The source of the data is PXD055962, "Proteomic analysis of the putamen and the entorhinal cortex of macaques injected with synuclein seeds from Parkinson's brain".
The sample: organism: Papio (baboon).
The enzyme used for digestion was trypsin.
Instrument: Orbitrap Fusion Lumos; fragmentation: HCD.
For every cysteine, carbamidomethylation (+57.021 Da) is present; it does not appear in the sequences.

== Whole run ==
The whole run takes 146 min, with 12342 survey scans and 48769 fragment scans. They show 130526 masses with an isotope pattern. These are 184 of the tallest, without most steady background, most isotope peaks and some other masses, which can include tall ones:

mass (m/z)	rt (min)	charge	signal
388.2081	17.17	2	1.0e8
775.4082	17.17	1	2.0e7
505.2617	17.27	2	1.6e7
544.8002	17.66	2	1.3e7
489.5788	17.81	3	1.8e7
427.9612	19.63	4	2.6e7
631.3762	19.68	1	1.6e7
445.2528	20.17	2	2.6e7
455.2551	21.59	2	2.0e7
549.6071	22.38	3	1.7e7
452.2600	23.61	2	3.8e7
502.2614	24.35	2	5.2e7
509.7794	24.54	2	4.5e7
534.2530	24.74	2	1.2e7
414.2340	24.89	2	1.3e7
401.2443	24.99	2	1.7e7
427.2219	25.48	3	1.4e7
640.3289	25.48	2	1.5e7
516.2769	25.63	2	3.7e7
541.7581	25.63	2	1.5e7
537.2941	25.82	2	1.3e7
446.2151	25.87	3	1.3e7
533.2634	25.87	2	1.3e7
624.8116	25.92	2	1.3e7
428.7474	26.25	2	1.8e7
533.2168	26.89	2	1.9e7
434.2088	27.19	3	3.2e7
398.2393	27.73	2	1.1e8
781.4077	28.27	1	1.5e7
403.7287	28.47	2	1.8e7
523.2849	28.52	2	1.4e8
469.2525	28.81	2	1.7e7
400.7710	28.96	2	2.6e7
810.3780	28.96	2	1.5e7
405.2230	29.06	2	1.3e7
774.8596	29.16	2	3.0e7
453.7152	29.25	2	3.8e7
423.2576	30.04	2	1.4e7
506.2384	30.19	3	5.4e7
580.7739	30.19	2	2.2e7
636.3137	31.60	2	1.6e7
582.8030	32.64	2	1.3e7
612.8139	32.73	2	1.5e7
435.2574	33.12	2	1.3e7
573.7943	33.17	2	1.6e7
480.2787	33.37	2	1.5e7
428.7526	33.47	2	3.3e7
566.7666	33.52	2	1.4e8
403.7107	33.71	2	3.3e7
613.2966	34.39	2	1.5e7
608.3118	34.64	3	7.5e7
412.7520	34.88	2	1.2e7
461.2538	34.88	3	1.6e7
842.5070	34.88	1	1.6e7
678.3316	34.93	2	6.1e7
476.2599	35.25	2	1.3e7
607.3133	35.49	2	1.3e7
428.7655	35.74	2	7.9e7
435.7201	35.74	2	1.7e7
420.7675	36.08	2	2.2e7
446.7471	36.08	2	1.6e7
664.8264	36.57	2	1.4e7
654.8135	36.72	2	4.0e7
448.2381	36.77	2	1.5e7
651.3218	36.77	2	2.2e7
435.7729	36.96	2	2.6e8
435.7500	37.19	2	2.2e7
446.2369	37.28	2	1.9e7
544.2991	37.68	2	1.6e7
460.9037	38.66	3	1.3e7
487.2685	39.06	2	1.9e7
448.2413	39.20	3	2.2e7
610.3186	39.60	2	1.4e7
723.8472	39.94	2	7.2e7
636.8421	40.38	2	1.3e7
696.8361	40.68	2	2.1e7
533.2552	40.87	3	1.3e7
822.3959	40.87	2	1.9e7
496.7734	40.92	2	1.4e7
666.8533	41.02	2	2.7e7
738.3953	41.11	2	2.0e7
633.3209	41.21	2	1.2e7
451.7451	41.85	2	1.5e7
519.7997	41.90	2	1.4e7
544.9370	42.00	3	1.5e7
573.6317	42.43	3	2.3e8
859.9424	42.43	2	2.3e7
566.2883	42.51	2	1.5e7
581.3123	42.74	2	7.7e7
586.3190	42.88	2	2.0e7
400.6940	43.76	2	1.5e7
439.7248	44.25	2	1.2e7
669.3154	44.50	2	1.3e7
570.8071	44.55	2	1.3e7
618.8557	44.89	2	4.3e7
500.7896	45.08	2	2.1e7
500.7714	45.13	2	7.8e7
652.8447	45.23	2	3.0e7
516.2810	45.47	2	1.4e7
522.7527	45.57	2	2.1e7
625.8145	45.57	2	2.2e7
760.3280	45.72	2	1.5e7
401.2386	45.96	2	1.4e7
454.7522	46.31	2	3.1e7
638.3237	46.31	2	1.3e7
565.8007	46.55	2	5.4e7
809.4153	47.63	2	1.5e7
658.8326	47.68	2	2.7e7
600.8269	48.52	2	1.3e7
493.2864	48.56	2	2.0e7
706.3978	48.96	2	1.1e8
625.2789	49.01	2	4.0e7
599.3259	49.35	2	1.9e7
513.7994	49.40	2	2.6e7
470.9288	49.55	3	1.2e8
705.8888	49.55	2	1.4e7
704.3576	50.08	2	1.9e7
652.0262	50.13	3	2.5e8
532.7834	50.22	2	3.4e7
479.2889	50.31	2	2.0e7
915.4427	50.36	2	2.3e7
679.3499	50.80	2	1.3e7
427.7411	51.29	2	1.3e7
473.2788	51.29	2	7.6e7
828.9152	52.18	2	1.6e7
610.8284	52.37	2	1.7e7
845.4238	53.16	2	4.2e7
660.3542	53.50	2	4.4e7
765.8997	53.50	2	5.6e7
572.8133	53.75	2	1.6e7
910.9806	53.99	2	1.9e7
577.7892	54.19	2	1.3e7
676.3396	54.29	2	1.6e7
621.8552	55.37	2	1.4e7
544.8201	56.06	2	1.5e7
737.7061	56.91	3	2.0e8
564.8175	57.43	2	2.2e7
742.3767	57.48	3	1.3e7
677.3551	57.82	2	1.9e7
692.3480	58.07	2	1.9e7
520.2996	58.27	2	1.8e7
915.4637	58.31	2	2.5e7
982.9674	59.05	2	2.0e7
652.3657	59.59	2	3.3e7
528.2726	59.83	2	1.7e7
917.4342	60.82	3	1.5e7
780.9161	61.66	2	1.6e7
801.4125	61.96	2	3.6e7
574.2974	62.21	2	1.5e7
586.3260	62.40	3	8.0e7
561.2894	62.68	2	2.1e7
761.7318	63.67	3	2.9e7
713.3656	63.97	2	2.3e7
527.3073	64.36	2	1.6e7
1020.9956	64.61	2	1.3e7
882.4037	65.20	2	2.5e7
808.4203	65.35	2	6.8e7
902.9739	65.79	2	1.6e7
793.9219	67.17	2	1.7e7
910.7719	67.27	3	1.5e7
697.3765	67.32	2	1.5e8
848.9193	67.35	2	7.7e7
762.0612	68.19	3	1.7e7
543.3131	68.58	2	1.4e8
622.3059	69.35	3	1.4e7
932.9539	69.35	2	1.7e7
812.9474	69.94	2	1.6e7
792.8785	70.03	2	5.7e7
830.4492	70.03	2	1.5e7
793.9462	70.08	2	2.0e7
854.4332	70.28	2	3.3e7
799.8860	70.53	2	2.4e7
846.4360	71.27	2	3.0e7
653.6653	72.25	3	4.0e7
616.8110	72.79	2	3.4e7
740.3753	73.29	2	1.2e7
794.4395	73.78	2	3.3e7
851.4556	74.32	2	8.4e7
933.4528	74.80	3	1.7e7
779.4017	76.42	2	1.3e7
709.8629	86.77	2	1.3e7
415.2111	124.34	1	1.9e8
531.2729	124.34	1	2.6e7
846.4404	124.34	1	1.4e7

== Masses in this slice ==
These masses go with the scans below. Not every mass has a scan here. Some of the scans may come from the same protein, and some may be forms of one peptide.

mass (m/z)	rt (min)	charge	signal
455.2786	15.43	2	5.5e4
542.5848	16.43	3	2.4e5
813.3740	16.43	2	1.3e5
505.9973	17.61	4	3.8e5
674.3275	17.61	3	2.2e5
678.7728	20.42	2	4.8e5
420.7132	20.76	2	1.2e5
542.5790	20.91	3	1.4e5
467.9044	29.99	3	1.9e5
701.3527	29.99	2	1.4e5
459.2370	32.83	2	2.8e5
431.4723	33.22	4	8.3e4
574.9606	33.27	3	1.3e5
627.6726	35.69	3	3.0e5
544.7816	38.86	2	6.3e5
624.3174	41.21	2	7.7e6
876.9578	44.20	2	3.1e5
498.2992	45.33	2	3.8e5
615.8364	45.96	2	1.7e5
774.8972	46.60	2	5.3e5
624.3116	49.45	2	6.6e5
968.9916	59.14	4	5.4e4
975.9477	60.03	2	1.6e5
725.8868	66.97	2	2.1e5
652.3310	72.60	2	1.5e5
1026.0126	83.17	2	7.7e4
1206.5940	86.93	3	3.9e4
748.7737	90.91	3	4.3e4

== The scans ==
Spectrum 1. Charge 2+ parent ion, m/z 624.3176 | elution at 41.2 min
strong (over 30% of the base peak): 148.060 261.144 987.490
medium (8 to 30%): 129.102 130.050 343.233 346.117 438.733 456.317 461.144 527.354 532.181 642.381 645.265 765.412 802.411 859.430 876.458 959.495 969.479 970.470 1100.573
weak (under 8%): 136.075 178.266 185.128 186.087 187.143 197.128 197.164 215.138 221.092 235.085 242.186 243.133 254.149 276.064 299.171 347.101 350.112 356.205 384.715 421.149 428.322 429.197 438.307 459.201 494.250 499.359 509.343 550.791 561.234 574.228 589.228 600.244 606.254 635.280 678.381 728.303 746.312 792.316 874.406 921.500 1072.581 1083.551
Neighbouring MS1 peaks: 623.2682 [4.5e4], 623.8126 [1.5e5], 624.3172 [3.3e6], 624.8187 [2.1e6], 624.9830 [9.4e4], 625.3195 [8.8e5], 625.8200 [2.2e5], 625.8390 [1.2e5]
Proposed peptide: KITIADCGQLE
Probability correct: 99%
Runners-up: n/a
Source protein: Peptidyl-prolyl cis-trans isomerase A (PPIA, P62941, Papio anubis)
Marked peaks:
mz,ion
130.050,y1-H2O
148.060,y1
185.128,int. IA
186.087,int. GQ
187.143,int. IT-CO
197.128,int. IT-H2O
215.138,int. IT
242.186,b2
243.133,y2-H2O
261.144,y2
276.064,int. DC
299.171,int. GQL
343.233,b3
346.117,int. CGQ
347.101,int. ADC
428.322,a4
429.197,y4-NH3
438.307,b4-H2O
456.317,b4
459.201,int. CGQL
461.144,int. DCGQ
494.250,b9²⁺
499.359,a5
509.343,b5-H2O
527.354,b5
550.791,b10²⁺
589.228,y5-NH3
606.254,y5
642.381,b6
792.316,y7
802.411,b7
859.430,b8
959.495,a9
969.479,b9-H2O
970.470,b9-NH3
987.490,b9
1072.581,a10
1083.551,b10-NH3
1100.573,b10

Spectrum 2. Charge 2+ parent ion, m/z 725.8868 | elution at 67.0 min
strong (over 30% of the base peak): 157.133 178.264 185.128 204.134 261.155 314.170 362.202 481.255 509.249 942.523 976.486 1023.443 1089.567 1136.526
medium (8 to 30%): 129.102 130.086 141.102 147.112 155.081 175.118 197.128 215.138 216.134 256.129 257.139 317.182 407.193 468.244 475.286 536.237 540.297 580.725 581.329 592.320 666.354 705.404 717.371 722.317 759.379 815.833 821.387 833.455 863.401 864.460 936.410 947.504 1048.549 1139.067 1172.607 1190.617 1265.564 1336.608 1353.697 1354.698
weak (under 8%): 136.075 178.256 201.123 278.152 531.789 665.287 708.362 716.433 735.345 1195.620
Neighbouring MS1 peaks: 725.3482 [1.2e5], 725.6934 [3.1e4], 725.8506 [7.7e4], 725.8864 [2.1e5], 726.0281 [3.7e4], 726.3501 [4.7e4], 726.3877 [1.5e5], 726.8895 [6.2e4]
Proposed peptide: unassigned
Several fragments fit a peptide of similar m/z: LAEISDVWEEMK (2+), giving y1 147.112, b2 185.128, y2 278.152, b3 314.170, y3 407.193, y4 536.237, y5 722.317, y6 821.387, y7 936.410, y8 1023.443, y9 1136.526, y10 1265.564, y11 1336.608

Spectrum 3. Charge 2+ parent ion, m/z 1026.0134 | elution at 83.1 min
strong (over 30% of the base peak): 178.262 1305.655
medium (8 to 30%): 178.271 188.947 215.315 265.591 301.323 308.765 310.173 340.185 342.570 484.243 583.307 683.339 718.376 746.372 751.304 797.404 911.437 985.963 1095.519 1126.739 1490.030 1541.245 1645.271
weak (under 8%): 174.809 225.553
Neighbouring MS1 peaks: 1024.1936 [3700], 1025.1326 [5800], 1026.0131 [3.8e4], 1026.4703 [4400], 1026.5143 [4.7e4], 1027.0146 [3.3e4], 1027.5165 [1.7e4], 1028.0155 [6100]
Proposed peptide: YPLESGVPLPSPMELMYK
Probability correct: 90%
Runners-up: n/a
Source protein: 1-phosphatidylinositol 4,5-bisphosphate phosphodiesterase (PLCB1, A0A096NVH5, Papio anubis)
Marked peaks:
mz,ion
310.173,y2
340.185,int. PLE
583.307,int. PLESGV
683.339,y5
718.376,a7
746.372,b7
911.437,y7
1095.519,y9
1305.655,y11

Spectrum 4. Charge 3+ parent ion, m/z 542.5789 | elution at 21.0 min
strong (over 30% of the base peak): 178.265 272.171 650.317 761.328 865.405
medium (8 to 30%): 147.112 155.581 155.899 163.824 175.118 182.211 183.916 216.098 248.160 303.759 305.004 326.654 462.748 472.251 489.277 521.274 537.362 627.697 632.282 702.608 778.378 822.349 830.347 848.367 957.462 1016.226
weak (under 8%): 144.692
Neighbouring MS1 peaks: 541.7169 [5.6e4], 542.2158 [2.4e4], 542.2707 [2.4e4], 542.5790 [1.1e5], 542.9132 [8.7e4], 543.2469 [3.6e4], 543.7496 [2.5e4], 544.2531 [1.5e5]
Proposed peptide: LRSDCESQECITK
Probability correct: 99%
Runners-up: n/a
Source protein: LanC-like protein 2 (LANCL2, A0A096NW13, Papio anubis)
Marked peaks:
mz,ion
147.112,y1
216.098,int. SQ
248.160,y2
472.251,b4
521.274,y4
632.282,b5
650.317,y5
761.328,b6
778.378,y6
830.347,b7-H2O
848.367,b7
865.405,y7

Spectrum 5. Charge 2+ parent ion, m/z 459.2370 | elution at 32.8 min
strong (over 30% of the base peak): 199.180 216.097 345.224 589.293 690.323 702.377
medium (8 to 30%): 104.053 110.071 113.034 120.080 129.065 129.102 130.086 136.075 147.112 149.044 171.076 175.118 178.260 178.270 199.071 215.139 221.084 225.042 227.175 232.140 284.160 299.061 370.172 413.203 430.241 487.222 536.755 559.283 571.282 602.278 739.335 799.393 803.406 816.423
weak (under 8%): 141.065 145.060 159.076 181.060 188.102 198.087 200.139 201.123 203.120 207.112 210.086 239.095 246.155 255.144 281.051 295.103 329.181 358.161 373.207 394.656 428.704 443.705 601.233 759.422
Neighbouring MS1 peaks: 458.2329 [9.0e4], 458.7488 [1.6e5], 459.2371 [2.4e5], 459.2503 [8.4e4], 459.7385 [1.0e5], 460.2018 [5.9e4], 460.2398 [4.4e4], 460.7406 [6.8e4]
Proposed peptide: TNLEDIGR
Probability correct: 99%
Runners-up: n/a
Source protein: Elongation factor Ts, mitochondrial (TSFM, A0A2I3LG40, Papio anubis)
Marked peaks:
mz,ion
175.118,y1
188.102,a2
198.087,b2-H2O
199.071,b2-NH3
216.097,b2
232.140,y2
329.181,b3
345.224,y3
358.161,int. LED
571.282,y5-H2O
589.293,y5
702.377,y6
799.393,y7-NH3
816.423,y7

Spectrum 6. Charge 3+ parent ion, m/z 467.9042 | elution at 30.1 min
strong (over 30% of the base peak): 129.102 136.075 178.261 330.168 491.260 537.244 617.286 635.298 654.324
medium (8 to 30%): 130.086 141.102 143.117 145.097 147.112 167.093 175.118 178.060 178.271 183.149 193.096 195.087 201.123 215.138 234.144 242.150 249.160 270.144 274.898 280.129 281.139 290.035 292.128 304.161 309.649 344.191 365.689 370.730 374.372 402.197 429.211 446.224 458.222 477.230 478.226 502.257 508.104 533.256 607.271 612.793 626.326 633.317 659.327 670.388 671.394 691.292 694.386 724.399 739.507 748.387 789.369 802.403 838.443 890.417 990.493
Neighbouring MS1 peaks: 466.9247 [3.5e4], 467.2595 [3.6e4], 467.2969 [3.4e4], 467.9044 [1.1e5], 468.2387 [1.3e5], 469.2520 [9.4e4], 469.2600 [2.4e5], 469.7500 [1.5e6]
Proposed peptide: KAFSGYLGTDQSK
Probability correct: 99%
Runners-up: n/a
Source protein: S-formylglutathione hydrolase (ESD, A0A096MM92, Papio anubis)
Marked peaks:
mz,ion
129.102,y1-H2O
130.086,y1-NH3
136.075,imm. Y
147.112,y1
234.144,y2
292.128,int. FSG
344.191,y3-H2O
365.689,y7-H2O²⁺
477.230,y4
491.260,b5
617.286,y6-H2O
626.326,a6
635.298,y6
654.324,b6
748.387,y7

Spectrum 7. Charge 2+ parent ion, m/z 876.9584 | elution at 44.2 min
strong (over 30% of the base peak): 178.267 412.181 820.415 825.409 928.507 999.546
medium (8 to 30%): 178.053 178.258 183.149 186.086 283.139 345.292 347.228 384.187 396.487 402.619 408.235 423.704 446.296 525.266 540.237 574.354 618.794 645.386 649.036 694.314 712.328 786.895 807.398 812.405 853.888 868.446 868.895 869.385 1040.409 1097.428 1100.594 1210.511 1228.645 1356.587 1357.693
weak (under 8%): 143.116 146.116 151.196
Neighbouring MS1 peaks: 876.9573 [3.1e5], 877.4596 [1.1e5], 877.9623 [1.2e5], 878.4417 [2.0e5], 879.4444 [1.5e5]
Proposed peptide: LPGQEGATAPGEAGAVSLK
Probability correct: 99%
Runners-up: n/a
Source protein: G protein regulated inducer of neurite outgrowth 1 (GPRIN1, A0A096NAL5, Papio anubis)
Marked peaks:
mz,ion
183.149,a2
186.086,int. GQ
283.139,int. PGQ
347.228,y3
412.181,int. PGQE
446.296,y4
525.266,b5
540.237,int. PGQEGA
574.354,y6
645.386,y7
807.398,b9-H2O
820.415,y18²⁺
825.409,b9
868.446,precursor-NH3²⁺
928.507,y10
999.546,y11
1100.594,y12
1228.645,y14
1357.693,y15

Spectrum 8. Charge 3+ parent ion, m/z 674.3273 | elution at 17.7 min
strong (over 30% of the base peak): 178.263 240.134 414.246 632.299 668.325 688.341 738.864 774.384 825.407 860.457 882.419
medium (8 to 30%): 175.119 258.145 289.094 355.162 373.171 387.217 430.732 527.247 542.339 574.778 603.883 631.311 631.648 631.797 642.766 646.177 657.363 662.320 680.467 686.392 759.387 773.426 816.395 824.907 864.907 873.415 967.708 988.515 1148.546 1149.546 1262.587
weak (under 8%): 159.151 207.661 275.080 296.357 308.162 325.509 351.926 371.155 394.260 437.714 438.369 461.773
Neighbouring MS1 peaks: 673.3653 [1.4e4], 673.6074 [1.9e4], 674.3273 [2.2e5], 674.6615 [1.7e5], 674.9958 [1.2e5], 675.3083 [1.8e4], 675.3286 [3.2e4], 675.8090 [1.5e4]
Proposed peptide: EKDTATLNCQSSGSKPAAR
Probability correct: 99%
Runners-up: n/a
Source protein: Cell adhesion molecule 3 (A0A096NQF2, Papio anubis)
Marked peaks:
mz,ion
175.119,y1
240.134,b2-H2O
258.145,b2
275.080,int. NC
289.094,int. CQ
355.162,b3-H2O
373.171,b3
387.217,y8²⁺
414.246,y4
430.732,y9²⁺
527.247,b5-H2O
542.339,y5
574.778,y11²⁺
631.311,y18³⁺
631.797,y12²⁺
632.299,y12²⁺ iso1
668.325,precursor-H2O³⁺
686.392,y7
688.341,y13²⁺
738.864,y14²⁺
759.387,b7
773.426,y8
774.384,y15²⁺
816.395,y16-NH3²⁺
824.907,y16²⁺
825.407,y16²⁺ iso1
860.457,y9
882.419,y17²⁺
988.515,y10
1148.546,y11
1149.546,y11 iso1
1262.587,y12

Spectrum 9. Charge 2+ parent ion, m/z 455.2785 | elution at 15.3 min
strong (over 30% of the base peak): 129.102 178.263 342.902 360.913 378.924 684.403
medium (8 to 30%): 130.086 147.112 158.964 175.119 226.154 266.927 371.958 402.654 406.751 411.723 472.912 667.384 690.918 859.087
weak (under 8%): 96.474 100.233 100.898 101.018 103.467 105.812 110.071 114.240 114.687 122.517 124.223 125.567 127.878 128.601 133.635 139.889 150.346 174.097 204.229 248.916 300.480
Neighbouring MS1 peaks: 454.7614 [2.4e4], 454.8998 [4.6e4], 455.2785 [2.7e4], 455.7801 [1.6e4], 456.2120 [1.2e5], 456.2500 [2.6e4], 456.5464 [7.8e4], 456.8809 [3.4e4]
Proposed peptide: KPVPLEAR
Probability correct: 80%
Runners-up: n/a
Source protein: Protein phosphatase 1 regulatory subunit 18 (PPP1R18, A0A096NLU9, Papio anubis), if the peptide is right
Marked peaks:
mz,ion
175.119,y1
226.154,b2
667.384,y6-NH3
684.403,y6

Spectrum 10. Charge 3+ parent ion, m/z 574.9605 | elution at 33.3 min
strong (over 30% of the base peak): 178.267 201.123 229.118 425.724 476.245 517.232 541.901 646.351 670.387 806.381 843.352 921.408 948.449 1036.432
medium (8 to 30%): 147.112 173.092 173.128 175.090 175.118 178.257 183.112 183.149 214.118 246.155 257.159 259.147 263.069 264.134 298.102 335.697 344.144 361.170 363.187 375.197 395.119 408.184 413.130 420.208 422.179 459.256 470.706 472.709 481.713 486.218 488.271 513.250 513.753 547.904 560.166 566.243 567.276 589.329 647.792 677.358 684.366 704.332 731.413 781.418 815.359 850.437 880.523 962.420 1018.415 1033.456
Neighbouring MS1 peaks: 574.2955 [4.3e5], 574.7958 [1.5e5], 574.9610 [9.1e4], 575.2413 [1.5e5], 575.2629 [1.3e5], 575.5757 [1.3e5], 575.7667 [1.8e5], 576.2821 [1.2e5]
Proposed peptide: YGAHNYHPLPVAVER
Probability correct: 90%
Runners-up: n/a
Source protein: Ornithine aminotransferase (OAT, A0A096NU53, Papio anubis)
Marked peaks:
mz,ion
175.118,y1
264.134,a3
335.697,y6²⁺
422.179,b7²⁺
470.706,b8²⁺
670.387,y6
815.359,a7
843.352,b7
880.523,y8

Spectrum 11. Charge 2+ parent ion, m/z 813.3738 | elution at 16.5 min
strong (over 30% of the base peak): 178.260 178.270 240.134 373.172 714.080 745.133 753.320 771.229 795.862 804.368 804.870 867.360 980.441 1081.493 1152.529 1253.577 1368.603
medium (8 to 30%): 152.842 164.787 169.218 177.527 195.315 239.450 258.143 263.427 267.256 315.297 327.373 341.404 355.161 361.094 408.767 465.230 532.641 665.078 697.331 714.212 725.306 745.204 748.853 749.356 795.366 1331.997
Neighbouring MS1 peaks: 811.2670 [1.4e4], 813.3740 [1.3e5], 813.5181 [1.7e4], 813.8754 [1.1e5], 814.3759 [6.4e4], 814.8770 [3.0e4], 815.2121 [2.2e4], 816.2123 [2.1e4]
Compared with scan 8, this peptide measures about 395.23 Da lighter. Recurring here: scan 8's b2 and b3. Shifted by that mass: that scan's y9 to 465.230 (y5 here), y11 to 753.320 (y7 here), y12 to 867.360 (y8 here).
Proposed peptide: EKDTATLNCQSSGSK
Probability correct: 99%
Runners-up: n/a
Source protein: Cell adhesion molecule 3 (A0A096NQF2, Papio anubis)
Marked peaks:
mz,ion
240.134,b2-H2O
258.143,b2
355.161,b3-H2O
373.172,b3
465.230,y5
748.853,y14²⁺
749.356,y14²⁺ iso1
753.320,y7
804.368,precursor-H2O²⁺
804.870,precursor-H2O²⁺ iso1
867.360,y8
980.441,y9
1081.493,y10
1152.529,y11
1253.577,y12
1368.603,y13

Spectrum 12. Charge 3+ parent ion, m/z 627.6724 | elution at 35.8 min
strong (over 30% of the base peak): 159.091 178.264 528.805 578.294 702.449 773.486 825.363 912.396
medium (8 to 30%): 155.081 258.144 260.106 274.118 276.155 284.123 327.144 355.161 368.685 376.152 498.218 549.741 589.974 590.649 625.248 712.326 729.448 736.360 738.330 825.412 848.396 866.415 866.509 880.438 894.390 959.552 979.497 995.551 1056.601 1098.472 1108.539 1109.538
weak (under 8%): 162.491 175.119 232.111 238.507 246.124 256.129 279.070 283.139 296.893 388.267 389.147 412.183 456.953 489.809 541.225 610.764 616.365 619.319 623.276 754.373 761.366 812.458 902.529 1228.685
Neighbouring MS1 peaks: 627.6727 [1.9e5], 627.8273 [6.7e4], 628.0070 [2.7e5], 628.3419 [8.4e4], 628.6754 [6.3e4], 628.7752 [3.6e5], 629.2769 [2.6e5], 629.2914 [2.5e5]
Against scan 7, this peptide measures about 128.09 Da heavier. Shared peaks include that scan's b9. Moved by the same mass: that scan's y6 to 702.449 (y7 here), y7 to 773.486 (y8 here), y10 to 1056.601 (y11 here), y12 to 1228.685 (y13 here).
Proposed peptide: LPGQEGATAPGEAGAVSLKK
Probability correct: 90%
Runners-up: n/a
Source protein: G protein regulated inducer of neurite outgrowth 1 (GPRIN1, A0A096NAL5, Papio anubis)
Marked peaks:
mz,ion
258.144,int. AVS
283.139,int. PGQ
284.123,int. PGE
355.161,int. APGE
412.183,int. PGQE
528.805,y11²⁺
589.974,y19³⁺
702.449,y7
736.360,b8-H2O
754.373,b8
773.486,y8
825.412,b9
902.529,y9
959.552,y10
1056.601,y11
1228.685,y13
Probably mixed in: VCEHLNLLEK (2+), giving b2 260.106, y2 276.155, b3 389.147, y5 616.365, y6 729.448, b7 866.415, y7 866.509, b8 979.497, y8 995.551, b9 1108.539

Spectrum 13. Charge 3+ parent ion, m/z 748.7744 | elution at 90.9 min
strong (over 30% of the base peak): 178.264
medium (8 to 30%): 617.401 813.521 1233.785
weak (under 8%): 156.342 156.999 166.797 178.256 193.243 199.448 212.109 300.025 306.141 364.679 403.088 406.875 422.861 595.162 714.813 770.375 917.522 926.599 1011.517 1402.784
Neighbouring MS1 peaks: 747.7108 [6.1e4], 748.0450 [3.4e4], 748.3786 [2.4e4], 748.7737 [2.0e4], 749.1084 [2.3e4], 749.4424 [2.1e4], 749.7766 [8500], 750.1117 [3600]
Proposed peptide: NVLNSQNLQPPIIPLFPVIK
Probability correct: 60%
Runners-up: n/a
Source protein: Rap guanine nucleotide exchange factor 2 (RAPGEF2, A0A2I3NBT7, Papio anubis), if the peptide is right
Marked peaks:
mz,ion
617.401,y11²⁺
770.375,b7
813.521,y7
926.599,y8
1011.517,b9
1233.785,y11

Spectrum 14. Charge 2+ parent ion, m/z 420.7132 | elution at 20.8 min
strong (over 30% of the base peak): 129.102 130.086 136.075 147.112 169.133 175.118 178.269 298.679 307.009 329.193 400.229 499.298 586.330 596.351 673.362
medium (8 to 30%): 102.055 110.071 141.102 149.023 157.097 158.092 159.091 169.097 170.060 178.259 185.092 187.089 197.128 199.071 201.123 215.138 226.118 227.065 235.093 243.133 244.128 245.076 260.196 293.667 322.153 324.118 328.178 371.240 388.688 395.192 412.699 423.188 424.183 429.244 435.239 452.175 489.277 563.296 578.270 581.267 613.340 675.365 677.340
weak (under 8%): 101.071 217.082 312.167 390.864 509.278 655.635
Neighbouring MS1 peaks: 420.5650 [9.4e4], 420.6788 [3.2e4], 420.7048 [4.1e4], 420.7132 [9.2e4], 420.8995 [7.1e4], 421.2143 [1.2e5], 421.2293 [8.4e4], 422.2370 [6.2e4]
Proposed peptide: EDPVAPGR
Probability correct: 99%
Runners-up: n/a
Source protein: G protein regulated inducer of neurite outgrowth 1 (GPRIN1, A0A096NAL5, Papio anubis)
Marked peaks:
mz,ion
102.055,a1
158.092,y1-NH3
175.118,y1
217.082,a2
226.118,int. APG
227.065,b2-H2O
245.076,b2
298.679,y6²⁺
312.167,y3-NH3
324.118,b3-H2O
329.193,y3
400.229,y4
423.188,b4-H2O
499.298,y5
596.351,y6

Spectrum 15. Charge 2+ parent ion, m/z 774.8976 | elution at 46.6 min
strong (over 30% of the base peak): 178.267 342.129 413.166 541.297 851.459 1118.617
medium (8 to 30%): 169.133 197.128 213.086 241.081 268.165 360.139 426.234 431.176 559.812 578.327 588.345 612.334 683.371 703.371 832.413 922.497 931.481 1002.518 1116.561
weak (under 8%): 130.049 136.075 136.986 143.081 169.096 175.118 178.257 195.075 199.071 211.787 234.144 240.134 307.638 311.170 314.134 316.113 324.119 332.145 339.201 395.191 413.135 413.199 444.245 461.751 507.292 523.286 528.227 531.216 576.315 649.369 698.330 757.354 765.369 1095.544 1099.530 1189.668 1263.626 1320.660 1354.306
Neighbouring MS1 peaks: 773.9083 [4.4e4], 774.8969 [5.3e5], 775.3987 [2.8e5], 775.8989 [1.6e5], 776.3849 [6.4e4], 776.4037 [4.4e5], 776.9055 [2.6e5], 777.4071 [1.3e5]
Proposed peptide: (+42.01)-SETAPVAPAAAPPAEK
Probability correct: 99%
Runners-up: n/a
Source protein: a variant or close relative of H1.4 linker histone, cluster member (H1-4, A0A096NEG8, Papio anubis)
Marked peaks:
mz,ion
130.049,b1
143.081,int. AA
169.096,int. AP
169.133,int. PV-CO
197.128,int. PV
240.134,int. APA
241.081,b2-H2O
268.165,int. APV
311.170,int. APAA
332.145,a3
339.201,int. APVA
342.129,b3-H2O
360.139,b3
395.191,int. PPAE
413.166,b4-H2O
426.234,y9²⁺
431.176,b4
444.245,y4
461.751,y10²⁺
507.292,int. PVAPAA
523.286,y5-H2O
528.227,b5
541.297,y5
559.812,y12²⁺
612.334,y6
683.371,y7
698.330,b7
851.459,y9
922.497,y10
1118.617,y12

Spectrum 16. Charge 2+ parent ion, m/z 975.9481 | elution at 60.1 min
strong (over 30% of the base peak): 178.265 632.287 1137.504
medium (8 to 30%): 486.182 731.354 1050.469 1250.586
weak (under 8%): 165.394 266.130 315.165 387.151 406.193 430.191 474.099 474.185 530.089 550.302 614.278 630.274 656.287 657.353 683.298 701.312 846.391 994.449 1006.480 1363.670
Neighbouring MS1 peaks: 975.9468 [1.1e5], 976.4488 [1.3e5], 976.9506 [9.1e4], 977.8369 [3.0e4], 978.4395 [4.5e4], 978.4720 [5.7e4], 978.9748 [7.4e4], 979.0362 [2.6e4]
Proposed peptide: AAEDSNLISGFDVPEGSDK
Probability correct: 99%
Runners-up: n/a
Source protein: AP2-associated protein kinase 1 (AAK1, A0A096NY24, Papio anubis)
Marked peaks:
mz,ion
315.165,int. SNL
387.151,b4
406.193,y4
430.191,int. DSNL
474.185,b5
486.182,int. PEGSD
614.278,y6-H2O
632.287,y6
683.298,b7-H2O
701.312,b7
731.354,y7
846.391,y8
1050.469,y10
1137.504,y11
1250.586,y12
1363.670,y13

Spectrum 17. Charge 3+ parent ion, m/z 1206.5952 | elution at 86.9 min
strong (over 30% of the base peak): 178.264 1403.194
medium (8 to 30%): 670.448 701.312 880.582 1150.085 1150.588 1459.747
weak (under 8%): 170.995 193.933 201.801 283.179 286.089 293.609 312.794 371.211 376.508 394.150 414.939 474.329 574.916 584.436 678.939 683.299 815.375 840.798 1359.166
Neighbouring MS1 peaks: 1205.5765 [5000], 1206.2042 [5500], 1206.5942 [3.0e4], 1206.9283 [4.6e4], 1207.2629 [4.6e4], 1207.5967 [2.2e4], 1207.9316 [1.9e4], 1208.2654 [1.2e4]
Proposed peptide: AAEDSNLISGFDVPEGSDKVAEDEFDPIPVLITK
Probability correct: 60%
Runners-up: n/a
Source protein: AP2-associated protein kinase 1 (AAK1, A0A096NY24, Papio anubis), if the peptide is right
Marked peaks:
mz,ion
474.329,y4
670.448,y6
683.299,b7-H2O
701.312,b7
880.582,y8
1150.085,y21²⁺
1150.588,y21²⁺ iso1
1359.166,y25²⁺

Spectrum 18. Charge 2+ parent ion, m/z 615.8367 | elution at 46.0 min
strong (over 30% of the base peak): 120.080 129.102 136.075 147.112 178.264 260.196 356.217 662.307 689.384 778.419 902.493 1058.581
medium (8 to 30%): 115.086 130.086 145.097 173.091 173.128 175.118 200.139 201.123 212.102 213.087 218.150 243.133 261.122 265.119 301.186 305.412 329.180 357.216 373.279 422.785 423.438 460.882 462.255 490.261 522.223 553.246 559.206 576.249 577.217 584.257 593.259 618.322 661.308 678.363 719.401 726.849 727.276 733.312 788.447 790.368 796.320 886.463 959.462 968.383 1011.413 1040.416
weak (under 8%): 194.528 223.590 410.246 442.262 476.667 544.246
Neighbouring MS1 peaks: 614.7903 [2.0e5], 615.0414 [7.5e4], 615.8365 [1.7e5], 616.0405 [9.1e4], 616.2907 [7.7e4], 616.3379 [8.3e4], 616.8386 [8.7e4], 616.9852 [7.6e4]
Proposed peptide: ATGVNVNISDLK
Probability correct: 99%
Runners-up: n/a
Source protein: Glycerophosphodiester phosphodiesterase domain containing 1 (GDPD1, A0A096P4W5, Papio anubis)
Marked peaks:
mz,ion
129.102,y1-H2O
130.086,y1-NH3
145.097,a2
147.112,y1
173.091,b2
212.102,b3-H2O
260.196,y2
301.186,a4
329.180,b4
357.216,y3-H2O
462.255,y4
689.384,y6
788.447,y7
902.493,y8
1058.581,y10

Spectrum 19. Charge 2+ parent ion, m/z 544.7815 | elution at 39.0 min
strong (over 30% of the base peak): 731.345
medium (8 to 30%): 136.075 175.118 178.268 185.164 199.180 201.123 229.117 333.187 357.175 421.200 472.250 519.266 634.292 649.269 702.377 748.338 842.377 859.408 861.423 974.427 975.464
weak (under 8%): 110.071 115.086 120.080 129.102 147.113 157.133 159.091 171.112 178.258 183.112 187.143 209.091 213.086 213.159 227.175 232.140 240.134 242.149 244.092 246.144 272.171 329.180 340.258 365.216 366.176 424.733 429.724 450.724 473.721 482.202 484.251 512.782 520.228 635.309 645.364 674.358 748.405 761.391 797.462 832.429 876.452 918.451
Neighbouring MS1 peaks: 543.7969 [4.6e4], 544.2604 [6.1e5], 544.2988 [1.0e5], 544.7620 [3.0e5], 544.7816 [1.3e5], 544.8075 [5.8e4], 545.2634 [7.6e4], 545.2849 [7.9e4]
Proposed peptide: LGSEGEDLIR
Probability correct: 90%
Runners-up: n/a
Source protein: Amino acid transporter (SLC1A4, A0A096P070, Papio anubis)
Marked peaks:
mz,ion
171.112,b2
175.118,y1
240.134,b3-H2O
450.724,y8-H2O²⁺
702.377,y6
918.451,y8
975.464,y9
Probably mixed in: LDQPDWTGR (2+), giving b2 229.117, y2 232.140, y3 333.187, b3 357.175, y4 519.266, y5 634.292, y6 731.345, y7 859.408, y8 974.427

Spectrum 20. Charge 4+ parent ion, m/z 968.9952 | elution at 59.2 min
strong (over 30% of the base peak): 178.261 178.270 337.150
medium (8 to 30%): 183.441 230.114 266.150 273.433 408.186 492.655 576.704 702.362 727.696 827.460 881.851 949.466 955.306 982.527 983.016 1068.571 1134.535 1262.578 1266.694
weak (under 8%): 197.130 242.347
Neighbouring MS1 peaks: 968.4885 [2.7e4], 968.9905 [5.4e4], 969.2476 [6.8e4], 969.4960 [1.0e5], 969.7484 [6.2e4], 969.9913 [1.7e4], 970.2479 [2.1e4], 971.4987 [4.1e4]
Proposed peptide: (-17.03)-QPQAPPAPQQTPSTQAQGLPTQAQATPQHQQQLFLK
Probability correct: 60%
Runners-up: n/a
Source protein: AP2-associated protein kinase 1 (AAK1, A0A096NY24, Papio anubis), if the peptide is right
Marked peaks:
mz,ion
266.150,int. APP
337.150,b3
408.186,b4
982.527,y17²⁺
1266.694,y10

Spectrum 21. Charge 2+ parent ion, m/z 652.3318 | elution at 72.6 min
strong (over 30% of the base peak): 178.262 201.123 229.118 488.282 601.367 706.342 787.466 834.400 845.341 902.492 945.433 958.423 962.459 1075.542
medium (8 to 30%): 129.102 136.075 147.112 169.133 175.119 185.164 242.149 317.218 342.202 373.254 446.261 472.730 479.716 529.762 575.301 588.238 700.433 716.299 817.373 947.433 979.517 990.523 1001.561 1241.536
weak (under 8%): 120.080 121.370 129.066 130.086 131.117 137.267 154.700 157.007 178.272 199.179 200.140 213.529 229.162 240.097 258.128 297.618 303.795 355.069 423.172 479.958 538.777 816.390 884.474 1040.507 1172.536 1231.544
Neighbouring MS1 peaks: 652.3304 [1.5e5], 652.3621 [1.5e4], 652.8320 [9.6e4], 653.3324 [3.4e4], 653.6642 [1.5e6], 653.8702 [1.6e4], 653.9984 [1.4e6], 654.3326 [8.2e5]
Proposed peptide: DLLQQMEEGLK
Probability correct: 99%
Runners-up: n/a
Source protein: LanC-like protein 2 (LANCL2, A0A096NW13, Papio anubis)
Marked peaks:
mz,ion
129.102,y1-H2O
130.086,y1-NH3
147.112,y1
201.123,a2
229.118,b2
242.149,int. LQ
317.218,y3
342.202,b3
446.261,y4
472.730,y8-H2O²⁺
529.762,y9-NH3²⁺
575.301,y5
706.342,y6
816.390,y7-H2O
817.373,y7-NH3
834.400,y7
945.433,y8-NH3
962.459,y8
1075.542,y9

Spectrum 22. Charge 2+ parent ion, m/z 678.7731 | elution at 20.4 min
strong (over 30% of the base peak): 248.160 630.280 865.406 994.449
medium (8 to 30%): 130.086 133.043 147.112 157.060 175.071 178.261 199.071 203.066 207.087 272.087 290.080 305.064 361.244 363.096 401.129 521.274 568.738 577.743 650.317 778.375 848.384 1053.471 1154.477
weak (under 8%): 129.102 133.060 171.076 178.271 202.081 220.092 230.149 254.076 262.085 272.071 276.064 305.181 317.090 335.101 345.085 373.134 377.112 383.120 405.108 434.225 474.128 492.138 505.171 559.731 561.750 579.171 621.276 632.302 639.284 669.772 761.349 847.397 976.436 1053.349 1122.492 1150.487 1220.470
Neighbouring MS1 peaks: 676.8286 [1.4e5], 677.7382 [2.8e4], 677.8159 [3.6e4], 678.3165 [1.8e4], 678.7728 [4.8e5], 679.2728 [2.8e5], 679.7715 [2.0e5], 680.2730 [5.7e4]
Relative to scan 4, this peptide measures about 269.18 Da lighter. Shared peaks include scan 4's y1, y2, y4, y5, y6 and y7. Shifted by that mass: that scan's b4 to 203.066 (b2 here), b5 to 363.096 (b3 here), b6 to 492.138 (b4 here), b7 to 579.171 (b5 here).
Proposed peptide: SDCESQECITK
Probability correct: 99%
Runners-up: n/a
Source protein: LanC-like protein 2 (LANCL2, A0A096NW13, Papio anubis)
Marked peaks:
mz,ion
129.102,y1-H2O
130.086,y1-NH3
133.043,imm. C(cam)
147.112,y1
175.071,a2
203.066,b2
230.149,y2-H2O
248.160,y2
262.085,int. CE-CO
272.071,int. CE-H2O
276.064,int. DC
290.080,int. CE
335.101,a3
345.085,b3-H2O
361.244,y3
363.096,b3
377.112,int. CES
405.108,int. DCE
474.128,b4-H2O
492.138,b4
505.171,int. CESQ
521.274,y4
568.738,y9-H2O²⁺
577.743,y9²⁺
579.171,b5
632.302,y5-H2O
650.317,y5
669.772,precursor-H2O²⁺
761.349,y6-NH3
778.375,y6
847.397,y7-H2O
848.384,y7-NH3
865.406,y7
976.436,y8-H2O
994.449,y8
1154.477,y9

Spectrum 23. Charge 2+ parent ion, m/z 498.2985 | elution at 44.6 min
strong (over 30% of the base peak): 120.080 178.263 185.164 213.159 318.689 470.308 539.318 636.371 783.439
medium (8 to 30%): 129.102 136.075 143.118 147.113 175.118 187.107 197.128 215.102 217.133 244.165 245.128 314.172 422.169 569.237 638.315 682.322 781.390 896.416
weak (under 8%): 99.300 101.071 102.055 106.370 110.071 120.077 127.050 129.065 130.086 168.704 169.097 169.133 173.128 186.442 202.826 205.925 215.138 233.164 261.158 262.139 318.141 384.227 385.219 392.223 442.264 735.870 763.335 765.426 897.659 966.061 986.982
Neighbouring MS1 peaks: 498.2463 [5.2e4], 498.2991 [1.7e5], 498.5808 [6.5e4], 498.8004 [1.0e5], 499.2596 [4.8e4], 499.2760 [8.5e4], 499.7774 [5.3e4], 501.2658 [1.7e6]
Proposed peptide: VIFPPPTPK
Probability correct: 99%
Runners-up: n/a
Source protein: NAD(P) transhydrogenase, mitochondrial (NNT, A0A096MVZ3, Papio anubis)
Marked peaks:
mz,ion
120.080,imm. F
129.102,y1-H2O
130.086,y1-NH3
147.113,y1
185.164,a2
213.159,b2
217.133,int. FP-CO
244.165,y2
245.128,int. FP
261.158,y5-H2O²⁺
318.689,y6²⁺
392.223,y7²⁺
442.264,y4
539.318,y5
636.371,y6
765.426,y7-H2O
783.439,y7

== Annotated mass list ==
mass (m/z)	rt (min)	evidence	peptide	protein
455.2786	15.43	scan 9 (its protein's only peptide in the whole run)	KPVPLEAR (uncertain)	PPP1R18, if the peptide is right (rests on one peptide)
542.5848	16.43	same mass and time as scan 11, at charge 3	EKDTATLNCQSSGSK	Cell adhesion molecule 3 (A0A096NQF2)
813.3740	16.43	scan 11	EKDTATLNCQSSGSK	Cell adhesion molecule 3 (A0A096NQF2)
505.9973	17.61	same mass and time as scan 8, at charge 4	EKDTATLNCQSSGSKPAAR	Cell adhesion molecule 3 (A0A096NQF2)
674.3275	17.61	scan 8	EKDTATLNCQSSGSKPAAR	Cell adhesion molecule 3 (A0A096NQF2)
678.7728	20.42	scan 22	SDCESQECITK	LANCL2
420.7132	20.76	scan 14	EDPVAPGR	GPRIN1
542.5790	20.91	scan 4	LRSDCESQECITK	LANCL2
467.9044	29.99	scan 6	KAFSGYLGTDQSK	ESD
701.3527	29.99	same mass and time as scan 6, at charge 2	KAFSGYLGTDQSK	ESD
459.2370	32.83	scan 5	TNLEDIGR	TSFM
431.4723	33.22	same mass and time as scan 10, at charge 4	YGAHNYHPLPVAVER	OAT
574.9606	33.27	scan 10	YGAHNYHPLPVAVER	OAT
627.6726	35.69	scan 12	LPGQEGATAPGEAGAVSLKK	GPRIN1
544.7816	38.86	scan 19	LGSEGEDLIR	SLC1A4
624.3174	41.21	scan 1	KITIADCGQLE	PPIA
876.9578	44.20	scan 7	LPGQEGATAPGEAGAVSLK	GPRIN1
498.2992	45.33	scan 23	VIFPPPTPK	NNT
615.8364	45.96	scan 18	ATGVNVNISDLK	GDPD1
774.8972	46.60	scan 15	(+42.01)-SETAPVAPAAAPPAEK	a variant or close relative of H1-4
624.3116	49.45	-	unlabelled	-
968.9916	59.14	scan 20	(-17.03)-QPQAPPAPQQTPSTQAQGLPTQAQATPQHQQQLFLK (uncertain)	AAK1, if the peptide is right
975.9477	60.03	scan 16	AAEDSNLISGFDVPEGSDK	AAK1
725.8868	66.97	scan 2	unlabelled	-
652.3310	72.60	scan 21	DLLQQMEEGLK	LANCL2
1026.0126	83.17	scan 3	YPLESGVPLPSPMELMYK	PLCB1
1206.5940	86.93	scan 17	AAEDSNLISGFDVPEGSDKVAEDEFDPIPVLITK (uncertain)	AAK1, if the peptide is right
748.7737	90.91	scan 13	NVLNSQNLQPPIIPLFPVIK (uncertain)	RAPGEF2, if the peptide is right

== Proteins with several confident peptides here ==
- Scans 4, 21 and 22: 3 peptides of LanC-like protein 2 (LANCL2, A0A096NW13, Papio anubis). These scans cover residues 83-93 and 165-177 of its 450 residues.
- Scans 7, 12 and 14: 3 peptides of G protein regulated inducer of neurite outgrowth 1 (GPRIN1, A0A096NAL5, Papio anubis). These scans cover residues 193-200 and 641-660 of its 1013 residues.
- Scans 8 and 11: 2 peptides of Cell adhesion molecule 3 (A0A096NQF2, Papio anubis). These scans cover residues 176-194 of its 430 residues.